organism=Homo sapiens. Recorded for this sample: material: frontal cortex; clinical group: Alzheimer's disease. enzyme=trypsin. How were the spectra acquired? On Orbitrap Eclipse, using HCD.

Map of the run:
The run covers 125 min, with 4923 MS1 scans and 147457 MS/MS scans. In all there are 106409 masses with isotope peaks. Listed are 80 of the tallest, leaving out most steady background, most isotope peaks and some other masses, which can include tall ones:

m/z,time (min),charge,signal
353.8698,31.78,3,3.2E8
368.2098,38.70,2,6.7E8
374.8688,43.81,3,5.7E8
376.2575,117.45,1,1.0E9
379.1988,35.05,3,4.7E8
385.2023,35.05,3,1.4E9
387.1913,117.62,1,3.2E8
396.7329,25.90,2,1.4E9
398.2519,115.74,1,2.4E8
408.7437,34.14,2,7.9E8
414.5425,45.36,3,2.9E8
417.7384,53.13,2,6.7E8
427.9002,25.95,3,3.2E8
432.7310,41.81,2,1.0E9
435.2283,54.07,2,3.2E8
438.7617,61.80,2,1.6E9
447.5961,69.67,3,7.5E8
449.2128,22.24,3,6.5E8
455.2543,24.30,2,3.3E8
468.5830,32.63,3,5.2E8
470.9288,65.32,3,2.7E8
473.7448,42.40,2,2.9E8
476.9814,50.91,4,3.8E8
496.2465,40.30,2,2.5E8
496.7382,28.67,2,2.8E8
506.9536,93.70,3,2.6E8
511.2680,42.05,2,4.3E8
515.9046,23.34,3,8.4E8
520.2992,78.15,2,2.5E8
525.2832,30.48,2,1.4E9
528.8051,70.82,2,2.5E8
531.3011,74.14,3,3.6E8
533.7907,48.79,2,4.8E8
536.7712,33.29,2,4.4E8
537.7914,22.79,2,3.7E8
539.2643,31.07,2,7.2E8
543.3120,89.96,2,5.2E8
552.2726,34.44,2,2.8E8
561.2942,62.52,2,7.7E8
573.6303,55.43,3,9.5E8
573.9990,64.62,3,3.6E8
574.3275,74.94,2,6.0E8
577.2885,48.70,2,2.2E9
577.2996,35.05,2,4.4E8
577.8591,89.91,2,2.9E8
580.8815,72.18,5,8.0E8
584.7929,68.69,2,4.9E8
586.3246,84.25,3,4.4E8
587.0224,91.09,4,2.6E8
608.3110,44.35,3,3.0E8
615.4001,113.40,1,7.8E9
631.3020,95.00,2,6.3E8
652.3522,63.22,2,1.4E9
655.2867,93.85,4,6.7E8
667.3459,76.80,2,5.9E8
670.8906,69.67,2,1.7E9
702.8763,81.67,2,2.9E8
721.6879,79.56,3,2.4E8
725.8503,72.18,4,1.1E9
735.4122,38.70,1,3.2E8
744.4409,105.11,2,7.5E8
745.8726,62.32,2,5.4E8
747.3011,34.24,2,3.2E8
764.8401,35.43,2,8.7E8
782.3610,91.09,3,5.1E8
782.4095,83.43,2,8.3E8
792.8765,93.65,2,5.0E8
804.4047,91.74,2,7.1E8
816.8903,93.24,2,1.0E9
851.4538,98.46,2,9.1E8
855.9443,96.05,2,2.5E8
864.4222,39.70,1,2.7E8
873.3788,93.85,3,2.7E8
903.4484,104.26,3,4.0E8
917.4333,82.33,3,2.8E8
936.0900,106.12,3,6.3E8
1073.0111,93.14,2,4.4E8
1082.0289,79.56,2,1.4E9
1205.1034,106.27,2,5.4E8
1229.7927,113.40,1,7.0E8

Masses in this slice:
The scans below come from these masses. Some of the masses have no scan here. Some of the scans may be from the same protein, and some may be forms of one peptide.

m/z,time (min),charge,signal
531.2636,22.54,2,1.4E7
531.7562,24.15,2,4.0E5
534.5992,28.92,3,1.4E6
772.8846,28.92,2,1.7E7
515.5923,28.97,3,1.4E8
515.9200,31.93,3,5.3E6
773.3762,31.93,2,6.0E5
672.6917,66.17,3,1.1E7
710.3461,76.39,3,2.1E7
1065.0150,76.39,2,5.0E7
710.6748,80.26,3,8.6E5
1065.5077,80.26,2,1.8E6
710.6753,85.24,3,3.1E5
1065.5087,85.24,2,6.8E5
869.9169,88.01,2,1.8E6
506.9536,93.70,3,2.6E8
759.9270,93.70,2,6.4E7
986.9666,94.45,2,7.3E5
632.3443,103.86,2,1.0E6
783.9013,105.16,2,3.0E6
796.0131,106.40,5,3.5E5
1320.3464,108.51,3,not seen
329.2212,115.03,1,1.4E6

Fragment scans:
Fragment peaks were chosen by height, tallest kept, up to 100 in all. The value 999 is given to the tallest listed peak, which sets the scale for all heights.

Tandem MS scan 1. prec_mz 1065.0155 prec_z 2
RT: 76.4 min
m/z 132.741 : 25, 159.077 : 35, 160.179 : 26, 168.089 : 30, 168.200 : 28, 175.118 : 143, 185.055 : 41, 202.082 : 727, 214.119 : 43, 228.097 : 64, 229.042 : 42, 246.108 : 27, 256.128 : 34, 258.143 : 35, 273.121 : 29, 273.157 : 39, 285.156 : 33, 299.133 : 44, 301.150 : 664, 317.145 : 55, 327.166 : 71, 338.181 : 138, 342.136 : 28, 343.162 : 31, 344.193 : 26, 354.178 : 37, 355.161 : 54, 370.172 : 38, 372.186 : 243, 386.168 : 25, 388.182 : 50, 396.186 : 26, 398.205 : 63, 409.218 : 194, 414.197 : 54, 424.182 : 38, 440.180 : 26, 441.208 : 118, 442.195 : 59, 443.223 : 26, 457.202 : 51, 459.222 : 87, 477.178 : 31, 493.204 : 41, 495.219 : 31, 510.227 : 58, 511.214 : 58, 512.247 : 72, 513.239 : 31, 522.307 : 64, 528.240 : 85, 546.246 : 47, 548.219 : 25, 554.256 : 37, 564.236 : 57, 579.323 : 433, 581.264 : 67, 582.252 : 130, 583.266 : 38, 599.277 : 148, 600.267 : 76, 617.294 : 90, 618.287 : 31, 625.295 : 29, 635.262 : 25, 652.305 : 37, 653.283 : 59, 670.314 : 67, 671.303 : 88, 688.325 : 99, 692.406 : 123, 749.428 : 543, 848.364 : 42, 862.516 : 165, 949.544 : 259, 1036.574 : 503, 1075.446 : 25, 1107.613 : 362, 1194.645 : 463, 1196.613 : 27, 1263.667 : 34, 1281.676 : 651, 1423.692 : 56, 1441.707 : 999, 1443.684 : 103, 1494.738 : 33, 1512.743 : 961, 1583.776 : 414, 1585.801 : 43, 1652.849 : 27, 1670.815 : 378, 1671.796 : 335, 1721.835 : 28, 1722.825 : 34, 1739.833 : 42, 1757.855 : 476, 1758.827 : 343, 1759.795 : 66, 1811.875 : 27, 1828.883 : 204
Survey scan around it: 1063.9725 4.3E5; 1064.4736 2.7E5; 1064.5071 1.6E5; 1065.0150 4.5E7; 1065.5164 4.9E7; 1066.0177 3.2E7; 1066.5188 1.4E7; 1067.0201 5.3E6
Assignments: y14 = 1441.707 | y15 = 1512.743 | b2 = 202.082 | b3 = 301.150 | y13 = 1281.676 | y7 = 749.428 | y10 = 1036.574 | y18 = 1757.855 | y12 = 1194.645 | y5 = 579.323 | y16 = 1583.776 | y17 = 1670.815 | y11 = 1107.613 | y9 = 949.544 | b4 = 372.186 | y19 = 1828.883 | y3 = 409.218 | y8 = 862.516 | b7-H2O = 599.277 | y1 = 175.118 | y2 = 338.181 | y6 = 692.406 | b5-H2O = 441.208 | b8 = 688.325 | b8-NH3 = 671.303 | b5 = 459.222 | b6-H2O = 528.240 | b7-NH3 = 600.267 | b8-H2O = 670.314 | internal ASS-H2O = 228.097 | y4 = 522.307 | b5-NH3 = 442.195 | y14-H2O = 1423.692 | internal ASSA = 317.145 | b4-NH3 = 355.161 | b6 = 546.246 | internal NV = 214.119 | y18-H2O = 1739.833 | b2-NH3 = 185.055 | a3 = 273.157 | b4-H2O = 354.178 | internal AS = 159.077 | internal VAS = 258.143 | y13-H2O = 1263.667 | y15-H2O = 1494.738 | internal NVA = 285.156 | internal ASS = 246.108 | a4 = 344.193 | b12-H2O = 1075.446
Candidate sequences:
1. SNVASSAAC(+57.02)SSASSLGLGLAYR (high)
From: Alpha-internexin (INA, Q16352)

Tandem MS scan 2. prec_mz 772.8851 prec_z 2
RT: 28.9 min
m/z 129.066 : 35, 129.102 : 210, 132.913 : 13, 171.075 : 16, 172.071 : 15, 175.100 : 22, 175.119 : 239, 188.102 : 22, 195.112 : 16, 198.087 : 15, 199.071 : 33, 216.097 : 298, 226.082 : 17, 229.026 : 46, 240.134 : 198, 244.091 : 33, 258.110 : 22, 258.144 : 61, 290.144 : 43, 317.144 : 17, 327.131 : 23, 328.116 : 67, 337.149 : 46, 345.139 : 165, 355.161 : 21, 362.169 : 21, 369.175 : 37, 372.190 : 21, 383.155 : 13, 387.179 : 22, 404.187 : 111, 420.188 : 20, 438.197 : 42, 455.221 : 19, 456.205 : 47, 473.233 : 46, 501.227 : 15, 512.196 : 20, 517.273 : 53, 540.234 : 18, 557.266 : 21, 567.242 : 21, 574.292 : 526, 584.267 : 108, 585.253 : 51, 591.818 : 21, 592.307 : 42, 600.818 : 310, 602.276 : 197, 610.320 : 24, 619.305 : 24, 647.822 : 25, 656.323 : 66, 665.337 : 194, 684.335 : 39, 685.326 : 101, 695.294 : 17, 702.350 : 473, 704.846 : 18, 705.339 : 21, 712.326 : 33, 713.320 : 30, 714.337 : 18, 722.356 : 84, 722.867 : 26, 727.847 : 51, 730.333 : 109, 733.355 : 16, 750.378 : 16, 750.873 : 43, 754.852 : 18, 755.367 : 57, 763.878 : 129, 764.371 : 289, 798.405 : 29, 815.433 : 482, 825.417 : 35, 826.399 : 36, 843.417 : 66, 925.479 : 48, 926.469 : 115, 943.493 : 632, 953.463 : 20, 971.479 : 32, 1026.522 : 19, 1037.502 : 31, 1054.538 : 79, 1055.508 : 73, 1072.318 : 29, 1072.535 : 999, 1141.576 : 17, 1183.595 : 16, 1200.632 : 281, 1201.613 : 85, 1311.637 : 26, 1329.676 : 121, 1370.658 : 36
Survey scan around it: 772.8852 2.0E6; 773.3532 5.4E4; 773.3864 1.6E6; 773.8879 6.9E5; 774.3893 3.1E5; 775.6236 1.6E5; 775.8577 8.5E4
Assignments: y9 = 1072.535 | y8 = 943.493 | y5 = 574.292 | y7 = 815.433 | y6 = 702.350 | y10^2 = 600.818 | b2 = 216.097 | parent-NH3^2 = 764.371 | y10 = 1200.632 | y1 = 175.119 | internal EK-H2O = 240.134 | b5 = 602.276 | y11^2 = 665.337 | b3 = 345.139 | parent-H2O^2 = 763.878 | y11 = 1329.676 | y8-NH3 = 926.469 | y3 = 404.187 | b6 = 730.333 | b5-H2O = 584.267 | y6-NH3 = 685.326 | y12^2 = 722.356 | y9-NH3 = 1055.508 | b3-NH3 = 328.116 | b7 = 843.417 | internal EK = 258.144 | y4 = 517.273 | b5-NH3 = 585.253 | y8-H2O = 925.479 | b4-NH3 = 456.205 | b4 = 473.233 | y2 = 290.144 | y10-NH3^2 = 592.307 | y6-H2O = 684.335 | b12 = 1370.658 | b2-NH3 = 199.071 | internal NE = 244.091 | b6-H2O = 712.326 | b8 = 971.479 | y7-NH3 = 798.405 | b11-H2O^2 = 619.305 | b3-H2O = 327.131 | a2 = 188.102 | internal EQ = 258.110 | y5-NH3 = 557.266 | y10-H2O^2 = 591.818 | b8-H2O = 953.463 | b4-H2O = 455.221 | internal NE-H2O = 226.082 | b10 = 1141.576 | a3 = 317.144 | y10-NH3 = 1183.595 | internal NEKE = 501.227 | b2-H2O = 198.087
Candidate sequences:
1. TNEKEQLQGLNDR (high)
From: Alpha-internexin (INA, Q16352)

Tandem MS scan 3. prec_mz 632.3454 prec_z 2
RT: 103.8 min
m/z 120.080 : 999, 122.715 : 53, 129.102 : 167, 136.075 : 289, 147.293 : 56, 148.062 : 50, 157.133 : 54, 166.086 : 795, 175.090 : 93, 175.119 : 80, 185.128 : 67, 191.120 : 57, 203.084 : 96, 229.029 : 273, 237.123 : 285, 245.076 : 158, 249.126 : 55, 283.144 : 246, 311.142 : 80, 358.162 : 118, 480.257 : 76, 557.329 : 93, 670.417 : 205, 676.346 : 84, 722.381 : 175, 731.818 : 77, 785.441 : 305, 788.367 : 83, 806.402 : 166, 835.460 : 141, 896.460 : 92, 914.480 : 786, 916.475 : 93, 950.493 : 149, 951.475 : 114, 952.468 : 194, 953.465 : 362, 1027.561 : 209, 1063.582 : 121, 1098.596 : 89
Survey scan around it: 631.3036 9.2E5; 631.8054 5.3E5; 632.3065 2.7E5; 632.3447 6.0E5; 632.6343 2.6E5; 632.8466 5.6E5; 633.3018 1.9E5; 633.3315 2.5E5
Assignments: immonium F = 120.080 | y1 = 166.086 | b8 = 914.480 | b7 = 785.441 | y2 = 237.123 | b9 = 1027.561 | b6 = 670.417 | internal DE = 245.076 | internal LDE = 358.162 | b5 = 557.329 | b8-H2O = 896.460 | b10 = 1098.596 | internal LA = 185.128 | internal LA-CO = 157.133
Candidate sequences:
1. KVESLLDELAF (high)
From: Alpha-internexin (INA, Q16352)

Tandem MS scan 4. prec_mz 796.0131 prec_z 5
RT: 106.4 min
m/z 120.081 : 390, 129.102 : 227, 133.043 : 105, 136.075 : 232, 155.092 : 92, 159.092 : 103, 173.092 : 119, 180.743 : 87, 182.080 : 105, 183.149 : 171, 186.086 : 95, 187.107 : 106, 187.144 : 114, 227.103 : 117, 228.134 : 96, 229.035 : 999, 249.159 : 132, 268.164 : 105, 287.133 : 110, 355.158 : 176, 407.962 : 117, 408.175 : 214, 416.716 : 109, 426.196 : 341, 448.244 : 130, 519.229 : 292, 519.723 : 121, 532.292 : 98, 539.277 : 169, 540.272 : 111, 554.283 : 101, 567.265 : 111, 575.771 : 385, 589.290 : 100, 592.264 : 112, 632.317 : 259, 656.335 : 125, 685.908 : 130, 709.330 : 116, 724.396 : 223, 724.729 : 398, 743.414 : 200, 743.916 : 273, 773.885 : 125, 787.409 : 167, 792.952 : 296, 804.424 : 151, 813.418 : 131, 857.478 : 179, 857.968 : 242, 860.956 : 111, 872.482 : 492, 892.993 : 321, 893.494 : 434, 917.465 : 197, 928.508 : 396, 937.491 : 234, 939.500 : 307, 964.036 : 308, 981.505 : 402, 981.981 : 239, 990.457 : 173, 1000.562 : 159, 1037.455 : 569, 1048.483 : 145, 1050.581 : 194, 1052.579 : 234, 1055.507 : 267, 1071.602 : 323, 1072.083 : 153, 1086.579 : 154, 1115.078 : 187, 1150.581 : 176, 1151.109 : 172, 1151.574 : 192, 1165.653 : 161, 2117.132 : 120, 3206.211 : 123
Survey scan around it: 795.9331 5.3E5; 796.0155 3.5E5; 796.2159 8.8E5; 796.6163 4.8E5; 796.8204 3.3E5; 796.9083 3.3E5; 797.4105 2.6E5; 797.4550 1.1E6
Assignments: b9 = 1037.455 | y8 = 872.482 | y17^2 M+1 = 893.494 | y18^2 = 928.508 | b10^2 = 575.771 | y10 = 1071.602 | y17^2 = 892.993 | y19^2 = 964.036 | y15^2 = 792.952 | b9^2 = 519.229 | y14^2 M+1 = 743.916 | b11^2 = 632.317 | y14^2 = 743.414 | y22^2 = 1115.078 | y16^2 = 857.478 | y9 = 1000.562 | y13^2 = 685.908 | b10-NH3^2 = 567.265 | internal QAS = 287.133 | b2 = 228.134
Candidate sequences:
1. QVHDEEVAELLATLQASSQAAAEVDVTVAKPDLTSALR (fairly high)
From: Alpha-internexin (INA, Q16352)

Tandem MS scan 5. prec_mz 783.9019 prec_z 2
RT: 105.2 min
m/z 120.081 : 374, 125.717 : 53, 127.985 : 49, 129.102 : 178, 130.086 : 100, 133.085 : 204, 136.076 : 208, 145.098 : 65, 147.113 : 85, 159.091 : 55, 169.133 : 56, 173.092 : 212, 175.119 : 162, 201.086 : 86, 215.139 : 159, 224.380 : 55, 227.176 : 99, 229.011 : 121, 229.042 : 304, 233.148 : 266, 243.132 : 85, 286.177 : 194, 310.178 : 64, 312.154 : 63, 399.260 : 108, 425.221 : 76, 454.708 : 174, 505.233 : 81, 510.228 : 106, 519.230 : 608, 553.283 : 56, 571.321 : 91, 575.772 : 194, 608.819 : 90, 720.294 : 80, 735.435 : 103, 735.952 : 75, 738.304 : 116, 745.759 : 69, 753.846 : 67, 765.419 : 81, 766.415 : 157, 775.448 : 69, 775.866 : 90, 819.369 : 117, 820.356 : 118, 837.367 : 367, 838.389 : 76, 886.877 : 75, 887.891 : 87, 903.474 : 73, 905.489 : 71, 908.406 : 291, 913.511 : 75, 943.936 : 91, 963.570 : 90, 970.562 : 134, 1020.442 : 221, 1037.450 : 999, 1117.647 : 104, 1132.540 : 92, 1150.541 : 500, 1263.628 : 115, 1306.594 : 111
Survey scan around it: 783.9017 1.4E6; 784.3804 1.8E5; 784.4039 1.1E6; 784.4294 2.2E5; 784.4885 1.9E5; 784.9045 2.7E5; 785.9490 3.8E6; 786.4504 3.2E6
Against scan 4, this peptide measures about 2409.24 Da lighter. Shared peaks include that scan's b9, b9^2 and b10^2.
Assignments: b9 = 1037.450 | b9^2 = 519.230 | b10 = 1150.541 | b7 = 837.367 | b8 = 908.406 | y2 = 233.148 | b9-NH3 = 1020.442 | internal AT = 173.092 | y3-H2O = 286.177 | b10^2 = 575.772 | b8^2 = 454.708 | y2-H2O = 215.139 | b7-NH3 = 820.356 | b7-H2O = 819.369 | b6 = 738.304 | b11 = 1263.628 | y4-H2O = 399.260 | b9-H2O^2 = 510.228 | internal LL = 227.176 | b10-H2O = 1132.540 | internal AE = 201.086 | internal EL = 243.132 | b6-H2O = 720.294 | internal AT-CO = 145.098
Candidate sequences:
1. QVHDEEVAELLATL (high)
From: Alpha-internexin (INA, Q16352)

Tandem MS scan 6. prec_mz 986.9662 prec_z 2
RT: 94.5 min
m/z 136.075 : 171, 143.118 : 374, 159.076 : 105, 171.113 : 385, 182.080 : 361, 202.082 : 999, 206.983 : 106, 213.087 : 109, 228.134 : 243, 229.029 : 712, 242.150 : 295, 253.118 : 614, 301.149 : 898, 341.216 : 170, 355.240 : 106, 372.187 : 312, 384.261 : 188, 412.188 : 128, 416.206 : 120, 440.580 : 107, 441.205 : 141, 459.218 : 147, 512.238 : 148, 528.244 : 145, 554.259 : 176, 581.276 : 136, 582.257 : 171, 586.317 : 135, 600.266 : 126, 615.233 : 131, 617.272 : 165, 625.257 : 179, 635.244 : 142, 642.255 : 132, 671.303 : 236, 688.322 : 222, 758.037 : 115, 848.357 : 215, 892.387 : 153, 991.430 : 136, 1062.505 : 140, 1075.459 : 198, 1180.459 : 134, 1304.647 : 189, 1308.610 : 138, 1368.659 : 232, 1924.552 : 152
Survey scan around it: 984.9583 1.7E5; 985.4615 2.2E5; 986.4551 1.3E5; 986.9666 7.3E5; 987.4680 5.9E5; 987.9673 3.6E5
Compared with scan 1, the neutral mass is about 156.10 Da lighter. Recurring here: that scan's b2, b3, b4, b5 and b8. Shifted by that mass: scan 1's y2 to 182.080 (y1 here), y3 to 253.118 (y2 here).
Assignments: b2 = 202.082 | b3 = 301.149 | y2 = 253.118 | internal VA = 171.113 | internal VA-CO = 143.118 | y1 = 182.080 | b4 = 372.187 | internal GLA = 242.150 | internal GLG = 228.134 | b8-NH3 = 671.303 | b8 = 688.322 | b9 = 848.357 | immonium Y = 136.075 | internal LGLG = 341.216 | b5 = 459.218 | b6-H2O = 528.244 | b5-H2O = 441.205 | b7-NH3 = 600.266 | internal AS = 159.076
Candidate sequences:
1. SNVASSAAC(+57.02)SSASSLGLGLAY (fairly high)
From: Alpha-internexin (INA, Q16352)

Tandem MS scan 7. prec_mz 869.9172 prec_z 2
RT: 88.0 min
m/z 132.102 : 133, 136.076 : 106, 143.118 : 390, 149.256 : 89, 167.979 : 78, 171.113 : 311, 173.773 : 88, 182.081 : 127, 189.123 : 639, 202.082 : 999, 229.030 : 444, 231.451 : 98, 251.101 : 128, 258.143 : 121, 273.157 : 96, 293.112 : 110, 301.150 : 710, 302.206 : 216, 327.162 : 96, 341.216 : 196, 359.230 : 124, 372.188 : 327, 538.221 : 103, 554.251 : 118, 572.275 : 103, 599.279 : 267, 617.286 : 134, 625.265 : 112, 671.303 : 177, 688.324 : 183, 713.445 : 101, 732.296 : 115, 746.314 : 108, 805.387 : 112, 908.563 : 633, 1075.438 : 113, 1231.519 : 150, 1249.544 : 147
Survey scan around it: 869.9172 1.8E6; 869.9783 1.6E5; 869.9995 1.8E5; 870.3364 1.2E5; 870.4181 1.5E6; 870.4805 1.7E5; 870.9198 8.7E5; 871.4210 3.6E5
Compared with scan 6, this peptide measures about 234.10 Da lighter. The peaks in common include that scan's b2, b3, b4 and b8.
Assignments: b2 = 202.082 | b3 = 301.150 | y2 = 189.123 | b4 = 372.188 | y2-H2O = 171.113 | b7-H2O = 599.279 | y3 = 302.206 | y4-H2O = 341.216 | b8 = 688.324 | b8-NH3 = 671.303 | b7 = 617.286 | y1 = 132.102 | y4 = 359.230 | internal VAS = 258.143 | b12-H2O = 1075.438 | a3 = 273.157
Candidate sequences:
1. SNVASSAAC(+57.02)SSASSLGLGL (high)
From: Alpha-internexin (INA, Q16352)

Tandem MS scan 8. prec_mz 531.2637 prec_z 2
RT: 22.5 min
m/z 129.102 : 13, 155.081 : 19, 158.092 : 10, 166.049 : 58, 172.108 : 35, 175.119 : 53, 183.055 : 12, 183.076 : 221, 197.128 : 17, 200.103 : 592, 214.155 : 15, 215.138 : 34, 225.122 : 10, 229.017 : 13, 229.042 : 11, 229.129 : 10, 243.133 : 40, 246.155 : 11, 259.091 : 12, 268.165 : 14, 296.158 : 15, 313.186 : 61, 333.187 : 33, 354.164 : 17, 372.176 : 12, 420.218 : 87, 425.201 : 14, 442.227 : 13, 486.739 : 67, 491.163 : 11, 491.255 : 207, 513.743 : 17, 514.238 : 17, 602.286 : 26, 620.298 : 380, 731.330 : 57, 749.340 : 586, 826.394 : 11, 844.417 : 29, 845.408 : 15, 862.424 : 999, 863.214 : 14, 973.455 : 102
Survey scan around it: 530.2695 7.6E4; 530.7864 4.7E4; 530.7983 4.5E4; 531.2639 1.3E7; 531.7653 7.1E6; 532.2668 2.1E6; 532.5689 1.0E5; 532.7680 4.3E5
Assignments: y8 = 862.424 | b2 = 200.103 | y7 = 749.340 | y6 = 620.298 | b2-NH3 = 183.076 | y5 = 491.255 | y9-NH3 = 973.455 | y4 = 420.218 | y9-H2O^2 = 486.739 | b3 = 313.186 | y7-H2O = 731.330 | y1 = 175.119 | internal LE = 243.133 | a2 = 172.108 | internal LE-CO = 215.138 | y3 = 333.187 | y8-H2O = 844.417 | y6-H2O = 602.286 | internal LEE-H2O = 354.164 | b3-NH3 = 296.158 | b4-NH3 = 425.201 | b4 = 442.227 | internal LEE = 372.176 | internal EE = 259.091 | y2 = 246.155 | internal LE-H2O = 225.122 | y2-NH3 = 229.129 | y1-NH3 = 158.092
Candidate sequences:
1. AQLEEASSAR (high)
From: Alpha-internexin (INA, Q16352)

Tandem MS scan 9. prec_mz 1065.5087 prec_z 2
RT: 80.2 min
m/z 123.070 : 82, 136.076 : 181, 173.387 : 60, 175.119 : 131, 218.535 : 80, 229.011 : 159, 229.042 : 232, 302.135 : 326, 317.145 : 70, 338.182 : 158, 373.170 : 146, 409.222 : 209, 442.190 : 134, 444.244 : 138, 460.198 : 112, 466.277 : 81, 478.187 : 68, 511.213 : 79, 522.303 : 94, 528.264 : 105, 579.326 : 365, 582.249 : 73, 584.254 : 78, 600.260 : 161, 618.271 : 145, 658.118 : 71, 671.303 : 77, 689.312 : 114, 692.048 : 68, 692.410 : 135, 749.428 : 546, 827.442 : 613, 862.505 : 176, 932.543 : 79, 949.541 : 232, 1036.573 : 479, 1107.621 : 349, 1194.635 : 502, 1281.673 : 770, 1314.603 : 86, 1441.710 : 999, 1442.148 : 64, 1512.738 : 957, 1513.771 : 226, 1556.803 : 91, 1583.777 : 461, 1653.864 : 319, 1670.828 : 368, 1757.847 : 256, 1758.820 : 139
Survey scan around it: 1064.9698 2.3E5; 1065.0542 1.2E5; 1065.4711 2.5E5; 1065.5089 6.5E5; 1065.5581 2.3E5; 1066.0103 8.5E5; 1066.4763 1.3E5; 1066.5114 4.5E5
Compared with scan 1, the neutral mass is about 0.99 Da heavier. Recurring here: that scan's y11, y12, y13, y14, y15, y16, y17 and y18. Shifted by that mass: scan 1's b3 to 302.135, b4 to 373.170, b5 to 460.198, b8 to 689.312.
Assignments: y14 = 1441.710 | y15 = 1512.738 | y13 = 1281.673 | y7 = 749.428 | y12 = 1194.635 | y10 = 1036.573 | y16 = 1583.777 | y17 = 1670.828 | y5 = 579.326 | y11 = 1107.621 | b3 = 302.135 | y18 = 1757.847 | y9 = 949.541 | y3 = 409.222 | immonium Y = 136.076 | y8 = 862.505 | b7-H2O = 600.260 | y2 = 338.182 | b4 = 373.170 | b7 = 618.271 | y6 = 692.410 | b5-H2O = 442.190 | y1 = 175.119 | b8 = 689.312 | b5 = 460.198 | y4 = 522.303 | b8-H2O = 671.303 | internal ASSA = 317.145
Candidate sequences:
1. SN(+0.98)VASSAAC(+57.02)SSASSLGLGLAYR (high)
From: Alpha-internexin (INA, Q16352)

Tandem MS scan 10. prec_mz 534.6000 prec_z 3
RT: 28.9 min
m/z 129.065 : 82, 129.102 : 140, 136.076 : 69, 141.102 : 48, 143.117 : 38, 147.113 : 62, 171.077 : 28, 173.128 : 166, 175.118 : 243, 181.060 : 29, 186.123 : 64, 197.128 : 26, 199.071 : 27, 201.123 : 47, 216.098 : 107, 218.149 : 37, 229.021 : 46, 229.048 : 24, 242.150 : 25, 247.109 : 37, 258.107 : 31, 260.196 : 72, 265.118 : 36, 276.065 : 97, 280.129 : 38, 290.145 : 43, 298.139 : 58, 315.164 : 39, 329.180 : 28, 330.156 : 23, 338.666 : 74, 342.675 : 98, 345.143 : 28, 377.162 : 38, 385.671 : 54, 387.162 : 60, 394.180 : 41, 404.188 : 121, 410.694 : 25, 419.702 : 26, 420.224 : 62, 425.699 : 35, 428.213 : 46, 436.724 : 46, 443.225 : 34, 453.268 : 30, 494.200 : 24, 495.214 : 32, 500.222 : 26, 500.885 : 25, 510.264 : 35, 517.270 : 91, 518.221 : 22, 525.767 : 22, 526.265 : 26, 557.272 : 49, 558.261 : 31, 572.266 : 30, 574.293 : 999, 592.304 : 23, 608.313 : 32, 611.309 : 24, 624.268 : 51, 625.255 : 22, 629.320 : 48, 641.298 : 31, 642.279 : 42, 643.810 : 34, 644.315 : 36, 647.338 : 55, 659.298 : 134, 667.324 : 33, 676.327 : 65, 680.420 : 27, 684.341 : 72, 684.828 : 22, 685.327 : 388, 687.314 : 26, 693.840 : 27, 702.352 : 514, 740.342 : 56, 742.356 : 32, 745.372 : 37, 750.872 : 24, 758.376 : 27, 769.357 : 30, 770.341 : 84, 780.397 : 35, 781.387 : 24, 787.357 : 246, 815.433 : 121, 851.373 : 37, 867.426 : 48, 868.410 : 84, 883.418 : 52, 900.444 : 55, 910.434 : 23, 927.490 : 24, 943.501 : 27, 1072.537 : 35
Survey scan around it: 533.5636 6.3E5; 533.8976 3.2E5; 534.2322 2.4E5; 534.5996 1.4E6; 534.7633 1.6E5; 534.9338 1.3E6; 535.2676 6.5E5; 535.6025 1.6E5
Against scan 2, this peptide measures about 57.02 Da heavier. Recurring here: scan 2's y2, y3, y4, y5, y6, y7, y8 and y9. Moved by the same mass, divided by the ion's charge: that scan's b5 to 659.298, b6 to 787.357, b7 to 900.444, y10^2 to 629.320, y11^2 to 693.840.
Assignments: y5 = 574.293 | y6 = 702.352 | y6-NH3 = 685.327 | b6 = 787.357 | y1 = 175.118 | b5 = 659.298 | y3 = 404.188 | y7 = 815.433 | b2 = 216.098 | y6-H2O^2 = 342.675 | y4 = 517.270 | b6-NH3 = 770.341 | y6-H2O = 684.341 | y3-NH3 = 387.162 | b7 = 900.444 | b6-NH3^2 = 385.671 | b7-NH3 = 883.418 | y5-NH3 = 557.272 | y10^2 = 629.320 | y2 = 290.145 | b5-NH3 = 642.279 | b6^2 = 394.180 | internal EK(+57.02) = 315.164 | y9 = 1072.537 | internal K(+57.02)EQ = 443.225 | y12-NH3^2 = 742.356 | internal EQ = 258.107 | b5-H2O = 641.298 | internal EK(+57.02)EQ = 572.266 | b6-H2O = 769.357 | b3 = 345.143 | b2-NH3 = 199.071 | y11^2 = 693.840 | y8 = 943.501 | internal QL = 242.150 | y12^2 = 750.872 | b5^2 = 330.156
Candidate sequences:
1. TNEK(+57.02)EQLQGLNDR (medium)
2. TNEKE(+57.02)QLQGLNDR (very low)
Same sequence; the site is what is uncertain.
From: Alpha-internexin (INA, Q16352)

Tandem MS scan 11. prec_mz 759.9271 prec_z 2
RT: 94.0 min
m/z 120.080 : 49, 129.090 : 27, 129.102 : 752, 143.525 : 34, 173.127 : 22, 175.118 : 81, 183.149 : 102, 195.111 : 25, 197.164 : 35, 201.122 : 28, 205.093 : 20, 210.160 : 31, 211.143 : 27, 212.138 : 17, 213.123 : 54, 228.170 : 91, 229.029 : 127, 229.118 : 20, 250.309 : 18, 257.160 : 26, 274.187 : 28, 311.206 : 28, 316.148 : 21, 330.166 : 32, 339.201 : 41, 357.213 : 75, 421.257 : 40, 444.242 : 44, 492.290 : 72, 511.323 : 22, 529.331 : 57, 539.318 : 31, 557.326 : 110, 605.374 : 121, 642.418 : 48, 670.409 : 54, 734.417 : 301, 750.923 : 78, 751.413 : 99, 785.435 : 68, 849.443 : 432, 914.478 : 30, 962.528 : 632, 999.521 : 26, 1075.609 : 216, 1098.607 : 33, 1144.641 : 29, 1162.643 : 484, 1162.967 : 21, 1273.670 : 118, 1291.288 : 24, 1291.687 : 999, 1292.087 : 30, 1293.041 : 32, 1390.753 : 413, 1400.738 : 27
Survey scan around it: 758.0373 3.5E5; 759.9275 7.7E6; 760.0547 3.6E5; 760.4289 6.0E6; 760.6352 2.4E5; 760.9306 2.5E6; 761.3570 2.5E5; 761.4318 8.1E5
Against scan 3, this peptide measures about 255.16 Da heavier. Recurring here: that scan's b5, b6, b7, b8 and b10. Moved by the same mass: scan 3's y1 to 421.257 (y3 here), y2 to 492.290 (y4 here).
Assignments: y11 = 1291.687 | y8 = 962.528 | y10 = 1162.643 | y7 = 849.443 | y12 = 1390.753 | y6 = 734.417 | y9 = 1075.609 | y5 = 605.374 | y11-H2O = 1273.670 | b5 = 557.326 | parent-NH3^2 = 751.413 | b2 = 228.170 | y1 = 175.118 | parent-H2O^2 = 750.923 | b3 = 357.213 | y4 = 492.290 | b7 = 785.435 | a5 = 529.331 | b6 = 670.409 | immonium F = 120.080 | a6 = 642.418 | b4 = 444.242 | b3-H2O = 339.201 | y3 = 421.257 | b10 = 1098.607 | internal ESL = 330.166 | b2-H2O = 210.160 | b5-H2O = 539.318 | b8 = 914.478 | y10-H2O = 1144.641 | y2 = 274.187 | internal SL = 201.122 | b2-NH3 = 211.143 | y2-NH3 = 257.160 | internal SL-CO = 173.127 | internal VES = 316.148 | internal VE = 229.118
Candidate sequences:
1. KVESLLDELAFVR (high)
From: Alpha-internexin (INA, Q16352)

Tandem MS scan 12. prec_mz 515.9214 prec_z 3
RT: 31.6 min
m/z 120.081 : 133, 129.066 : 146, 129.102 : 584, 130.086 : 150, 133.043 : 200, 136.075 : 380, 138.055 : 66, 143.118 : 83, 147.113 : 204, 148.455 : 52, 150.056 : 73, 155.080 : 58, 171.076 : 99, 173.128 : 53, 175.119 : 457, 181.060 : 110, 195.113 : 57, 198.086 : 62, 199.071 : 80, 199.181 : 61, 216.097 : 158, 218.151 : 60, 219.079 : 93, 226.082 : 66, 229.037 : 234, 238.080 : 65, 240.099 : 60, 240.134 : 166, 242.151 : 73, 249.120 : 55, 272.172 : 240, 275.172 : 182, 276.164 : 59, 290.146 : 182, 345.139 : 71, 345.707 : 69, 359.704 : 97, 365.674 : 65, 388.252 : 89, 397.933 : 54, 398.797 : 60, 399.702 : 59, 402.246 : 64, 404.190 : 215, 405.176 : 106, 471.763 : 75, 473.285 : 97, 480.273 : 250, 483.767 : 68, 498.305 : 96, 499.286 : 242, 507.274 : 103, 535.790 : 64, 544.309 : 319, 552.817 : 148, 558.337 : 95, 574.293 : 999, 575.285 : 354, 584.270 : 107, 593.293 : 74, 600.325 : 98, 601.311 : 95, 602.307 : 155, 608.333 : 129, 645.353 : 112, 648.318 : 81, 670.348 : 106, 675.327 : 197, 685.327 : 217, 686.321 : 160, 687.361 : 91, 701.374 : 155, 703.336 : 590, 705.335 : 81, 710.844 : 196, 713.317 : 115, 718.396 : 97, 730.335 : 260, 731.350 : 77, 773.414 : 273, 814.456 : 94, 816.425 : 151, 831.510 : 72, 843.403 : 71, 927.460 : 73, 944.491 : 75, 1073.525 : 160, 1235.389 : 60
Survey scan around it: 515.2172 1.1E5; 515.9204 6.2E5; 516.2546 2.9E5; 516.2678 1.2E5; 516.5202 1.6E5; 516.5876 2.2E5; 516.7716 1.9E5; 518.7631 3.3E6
Compared with scan 2, the neutral mass is about 0.99 Da heavier. The peaks in common include scan 2's b2, b3, b6, y1, y2, y3 and y5. Shifted by that mass, divided by the ion's charge: scan 2's y6 to 703.336, y7 to 816.425, y9 to 1073.525, y10^2 to 601.311.
Assignments: y5 = 574.293 | y6 = 703.336 | y1 = 175.119 | b6 = 730.335 | internal KEQL = 499.286 | y6-H2O = 685.327 | y3 = 404.190 | y2 = 290.146 | y9 = 1073.525 | b12^2 = 686.321 | b2 = 216.097 | y7 = 816.425 | b6-NH3 = 713.317 | b5-H2O = 584.270 | y10^2 = 601.311 | b2-NH3 = 199.071 | y8-NH3 = 927.460 | b3 = 345.139 | b6^2 = 365.674 | b2-H2O = 198.086
Candidate sequences:
1. TNEKEQLQ(+0.98)GLNDR (fairly high)
2. TNEKEQLQGLN(+0.98)DR (very low)
Same sequence; the site is what is uncertain.
From: Alpha-internexin (INA, Q16352)

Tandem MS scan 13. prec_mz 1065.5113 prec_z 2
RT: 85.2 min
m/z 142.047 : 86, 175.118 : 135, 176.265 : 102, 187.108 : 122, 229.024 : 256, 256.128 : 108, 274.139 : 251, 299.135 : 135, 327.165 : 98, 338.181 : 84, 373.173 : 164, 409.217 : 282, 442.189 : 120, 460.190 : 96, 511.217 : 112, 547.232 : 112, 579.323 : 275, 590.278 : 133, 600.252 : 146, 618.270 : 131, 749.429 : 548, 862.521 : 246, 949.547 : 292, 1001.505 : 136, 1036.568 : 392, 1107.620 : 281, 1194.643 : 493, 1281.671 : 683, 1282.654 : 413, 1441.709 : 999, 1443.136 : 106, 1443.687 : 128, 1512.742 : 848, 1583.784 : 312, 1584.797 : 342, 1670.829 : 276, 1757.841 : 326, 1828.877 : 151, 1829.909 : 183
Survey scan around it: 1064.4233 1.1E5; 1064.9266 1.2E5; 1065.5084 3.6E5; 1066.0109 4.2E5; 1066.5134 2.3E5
The same precursor as scan 9, but 5 min later. Shared peaks include that scan's y11, y12, y13, y14, y15, y16, y17 and y18.
Assignments: y14 = 1441.709 | y15 = 1512.742 | y13 = 1281.671 | y7 = 749.429 | y12 = 1194.643 | y10 = 1036.568 | y16 M+1 = 1584.797 | y18 = 1757.841 | y16 = 1583.784 | y9 = 949.547 | y3 = 409.217 | y11 = 1107.620 | y17 = 1670.829 | y5 = 579.323 | a3 = 274.139 | y8 = 862.521 | b4 = 373.173 | y19 = 1828.877 | b7-H2O = 600.252 | y1 = 175.118 | a7 = 590.278 | b7 = 618.270 | b5-H2O = 442.189 | b6 = 547.232 | y2 = 338.181
Candidate sequences:
1. SN(+0.98)VASSAAC(+57.02)SSASSLGLGLAYR (fairly high)
From: Alpha-internexin (INA, Q16352)

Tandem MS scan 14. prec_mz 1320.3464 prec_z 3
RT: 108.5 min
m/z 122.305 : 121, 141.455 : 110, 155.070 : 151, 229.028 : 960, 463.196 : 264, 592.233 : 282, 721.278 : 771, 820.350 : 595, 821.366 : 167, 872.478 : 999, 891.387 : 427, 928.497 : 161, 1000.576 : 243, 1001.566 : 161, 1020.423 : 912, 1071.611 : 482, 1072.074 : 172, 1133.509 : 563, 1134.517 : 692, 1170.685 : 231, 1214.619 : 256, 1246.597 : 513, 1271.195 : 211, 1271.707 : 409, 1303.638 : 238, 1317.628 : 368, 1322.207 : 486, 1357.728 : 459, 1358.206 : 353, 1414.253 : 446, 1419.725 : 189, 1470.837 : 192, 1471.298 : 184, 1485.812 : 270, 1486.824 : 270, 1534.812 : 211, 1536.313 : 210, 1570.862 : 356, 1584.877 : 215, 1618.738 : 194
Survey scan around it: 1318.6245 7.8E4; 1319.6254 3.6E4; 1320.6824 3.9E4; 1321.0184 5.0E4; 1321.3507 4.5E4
Against scan 4, the neutral mass is about 17.01 Da lighter. The peaks in common include scan 4's y8, y9, y10 and y18^2. Moved by the same mass: scan 4's b9 to 1020.423.
Assignments: y8 = 872.478 | b9 = 1020.423 | b6 = 721.278 | b10 M+1 = 1134.517 | b7 = 820.350 | b10 = 1133.509 | b11 = 1246.597 | y10 = 1071.611 | b8 = 891.387 | y12 = 1271.707 | b12 = 1317.628 | b5 = 592.233 | y14 = 1485.812 | y14 M+1 = 1486.824 | b4 = 463.196 | y24^2 = 1214.619 | y9 = 1000.576 | y11 = 1170.685 | y15 = 1584.877 | y30^2 = 1534.812 | y25^2 = 1271.195 | y18^2 = 928.497
Candidate sequences:
1. (-17.03)-QVHDEEVAELLATLQASSQAAAEVDVTVAKPDLTSALR (high)
From: Alpha-internexin (INA, Q16352)

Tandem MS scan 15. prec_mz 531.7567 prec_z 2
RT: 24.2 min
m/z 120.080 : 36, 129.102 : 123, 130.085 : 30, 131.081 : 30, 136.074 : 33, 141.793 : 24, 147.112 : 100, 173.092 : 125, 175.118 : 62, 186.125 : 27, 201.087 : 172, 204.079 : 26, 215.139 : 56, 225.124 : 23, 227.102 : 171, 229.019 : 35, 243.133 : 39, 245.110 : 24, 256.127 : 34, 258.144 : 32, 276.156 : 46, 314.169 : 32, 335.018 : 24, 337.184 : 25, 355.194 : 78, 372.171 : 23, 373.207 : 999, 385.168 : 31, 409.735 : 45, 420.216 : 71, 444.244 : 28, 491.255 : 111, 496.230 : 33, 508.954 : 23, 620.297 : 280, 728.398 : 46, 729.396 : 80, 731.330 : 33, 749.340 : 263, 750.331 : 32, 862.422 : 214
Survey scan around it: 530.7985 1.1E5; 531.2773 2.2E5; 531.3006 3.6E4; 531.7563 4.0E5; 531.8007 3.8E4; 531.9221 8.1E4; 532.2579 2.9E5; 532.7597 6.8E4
Against scan 8, the neutral mass is about 0.99 Da heavier. Shared peaks include that scan's y1, y4, y5, y6, y7 and y8. Shifted by that mass: scan 8's b2 to 201.087, b3 to 314.169.
Assignments: y6 = 620.297 | y7 = 749.340 | y8 = 862.422 | b2 = 201.087 | a2 = 173.092 | y5 = 491.255 | y4 = 420.216 | y1 = 175.118 | y9^2 = 496.230 | y7-H2O = 731.330 | b3 = 314.169
Candidate sequences:
1. AQ(+0.98)LEEASSAR (high)
From: Alpha-internexin (INA, Q16352)

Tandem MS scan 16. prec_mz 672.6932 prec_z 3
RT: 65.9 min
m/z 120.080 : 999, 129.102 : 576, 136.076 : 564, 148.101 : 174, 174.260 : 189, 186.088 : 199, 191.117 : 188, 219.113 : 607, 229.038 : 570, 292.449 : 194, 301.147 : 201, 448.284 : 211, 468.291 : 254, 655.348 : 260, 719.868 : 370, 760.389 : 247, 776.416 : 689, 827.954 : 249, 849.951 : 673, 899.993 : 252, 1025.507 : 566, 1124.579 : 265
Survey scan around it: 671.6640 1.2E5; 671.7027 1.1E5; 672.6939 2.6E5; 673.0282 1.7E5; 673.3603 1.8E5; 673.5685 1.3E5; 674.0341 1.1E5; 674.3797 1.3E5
Assignments: immonium F = 120.080 | y12^2 = 776.416 | y13^2 = 849.951 | b2 = 219.113 | y8 = 1025.507 | y11^2 = 719.868 | y9 = 1124.579 | y10^2 = 655.348 | y6 = 760.389 | a2 = 191.117
Candidate sequences:
1. FAVFIEK(+57.02)VHQLETQNR (medium)
From: Alpha-internexin (INA, Q16352), if the peptide is right

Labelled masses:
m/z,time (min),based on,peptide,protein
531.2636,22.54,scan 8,AQLEEASSAR,INA
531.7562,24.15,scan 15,AQ(+0.98)LEEASSAR,INA
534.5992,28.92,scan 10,TNEK(+57.02)EQLQGLNDR (site uncertain),INA
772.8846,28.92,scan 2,TNEKEQLQGLNDR,INA
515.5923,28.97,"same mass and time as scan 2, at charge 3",TNEKEQLQGLNDR,INA
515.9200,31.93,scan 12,TNEKEQLQ(+0.98)GLNDR (site uncertain),INA
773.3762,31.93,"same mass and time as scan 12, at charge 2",TNEKEQLQ(+0.98)GLNDR (site uncertain),INA
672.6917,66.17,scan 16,FAVFIEK(+57.02)VHQLETQNR (uncertain),"INA, if the peptide is right"
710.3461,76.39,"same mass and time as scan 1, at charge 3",SNVASSAAC(+57.02)SSASSLGLGLAYR,INA
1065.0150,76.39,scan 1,SNVASSAAC(+57.02)SSASSLGLGLAYR,INA
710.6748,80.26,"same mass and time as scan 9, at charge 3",SN(+0.98)VASSAAC(+57.02)SSASSLGLGLAYR,INA
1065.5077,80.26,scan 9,SN(+0.98)VASSAAC(+57.02)SSASSLGLGLAYR,INA
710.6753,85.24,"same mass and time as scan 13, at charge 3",SN(+0.98)VASSAAC(+57.02)SSASSLGLGLAYR,INA
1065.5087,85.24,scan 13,SN(+0.98)VASSAAC(+57.02)SSASSLGLGLAYR,INA
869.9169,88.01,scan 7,SNVASSAAC(+57.02)SSASSLGLGL,INA
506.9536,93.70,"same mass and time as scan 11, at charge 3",KVESLLDELAFVR,INA
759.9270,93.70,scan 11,KVESLLDELAFVR,INA
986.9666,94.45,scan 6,SNVASSAAC(+57.02)SSASSLGLGLAY,INA
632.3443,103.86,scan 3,KVESLLDELAF,INA
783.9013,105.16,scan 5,QVHDEEVAELLATL,INA
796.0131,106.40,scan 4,QVHDEEVAELLATLQASSQAAAEVDVTVAKPDLTSALR,INA
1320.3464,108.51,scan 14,(-17.03)-QVHDEEVAELLATLQASSQAAAEVDVTVAKPDLTSALR,INA
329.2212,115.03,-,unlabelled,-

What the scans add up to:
- Scans 1, 2, 3, 4, 5, 6, 7, 8, 9, 10, 11, 12, 13, 14 and 15: 9 peptides of Alpha-internexin (INA, Q16352). These scans cover residues 46-67, 92-104, 152-161 and 216-266 of its 499 residues. Scan 16 may belong here too.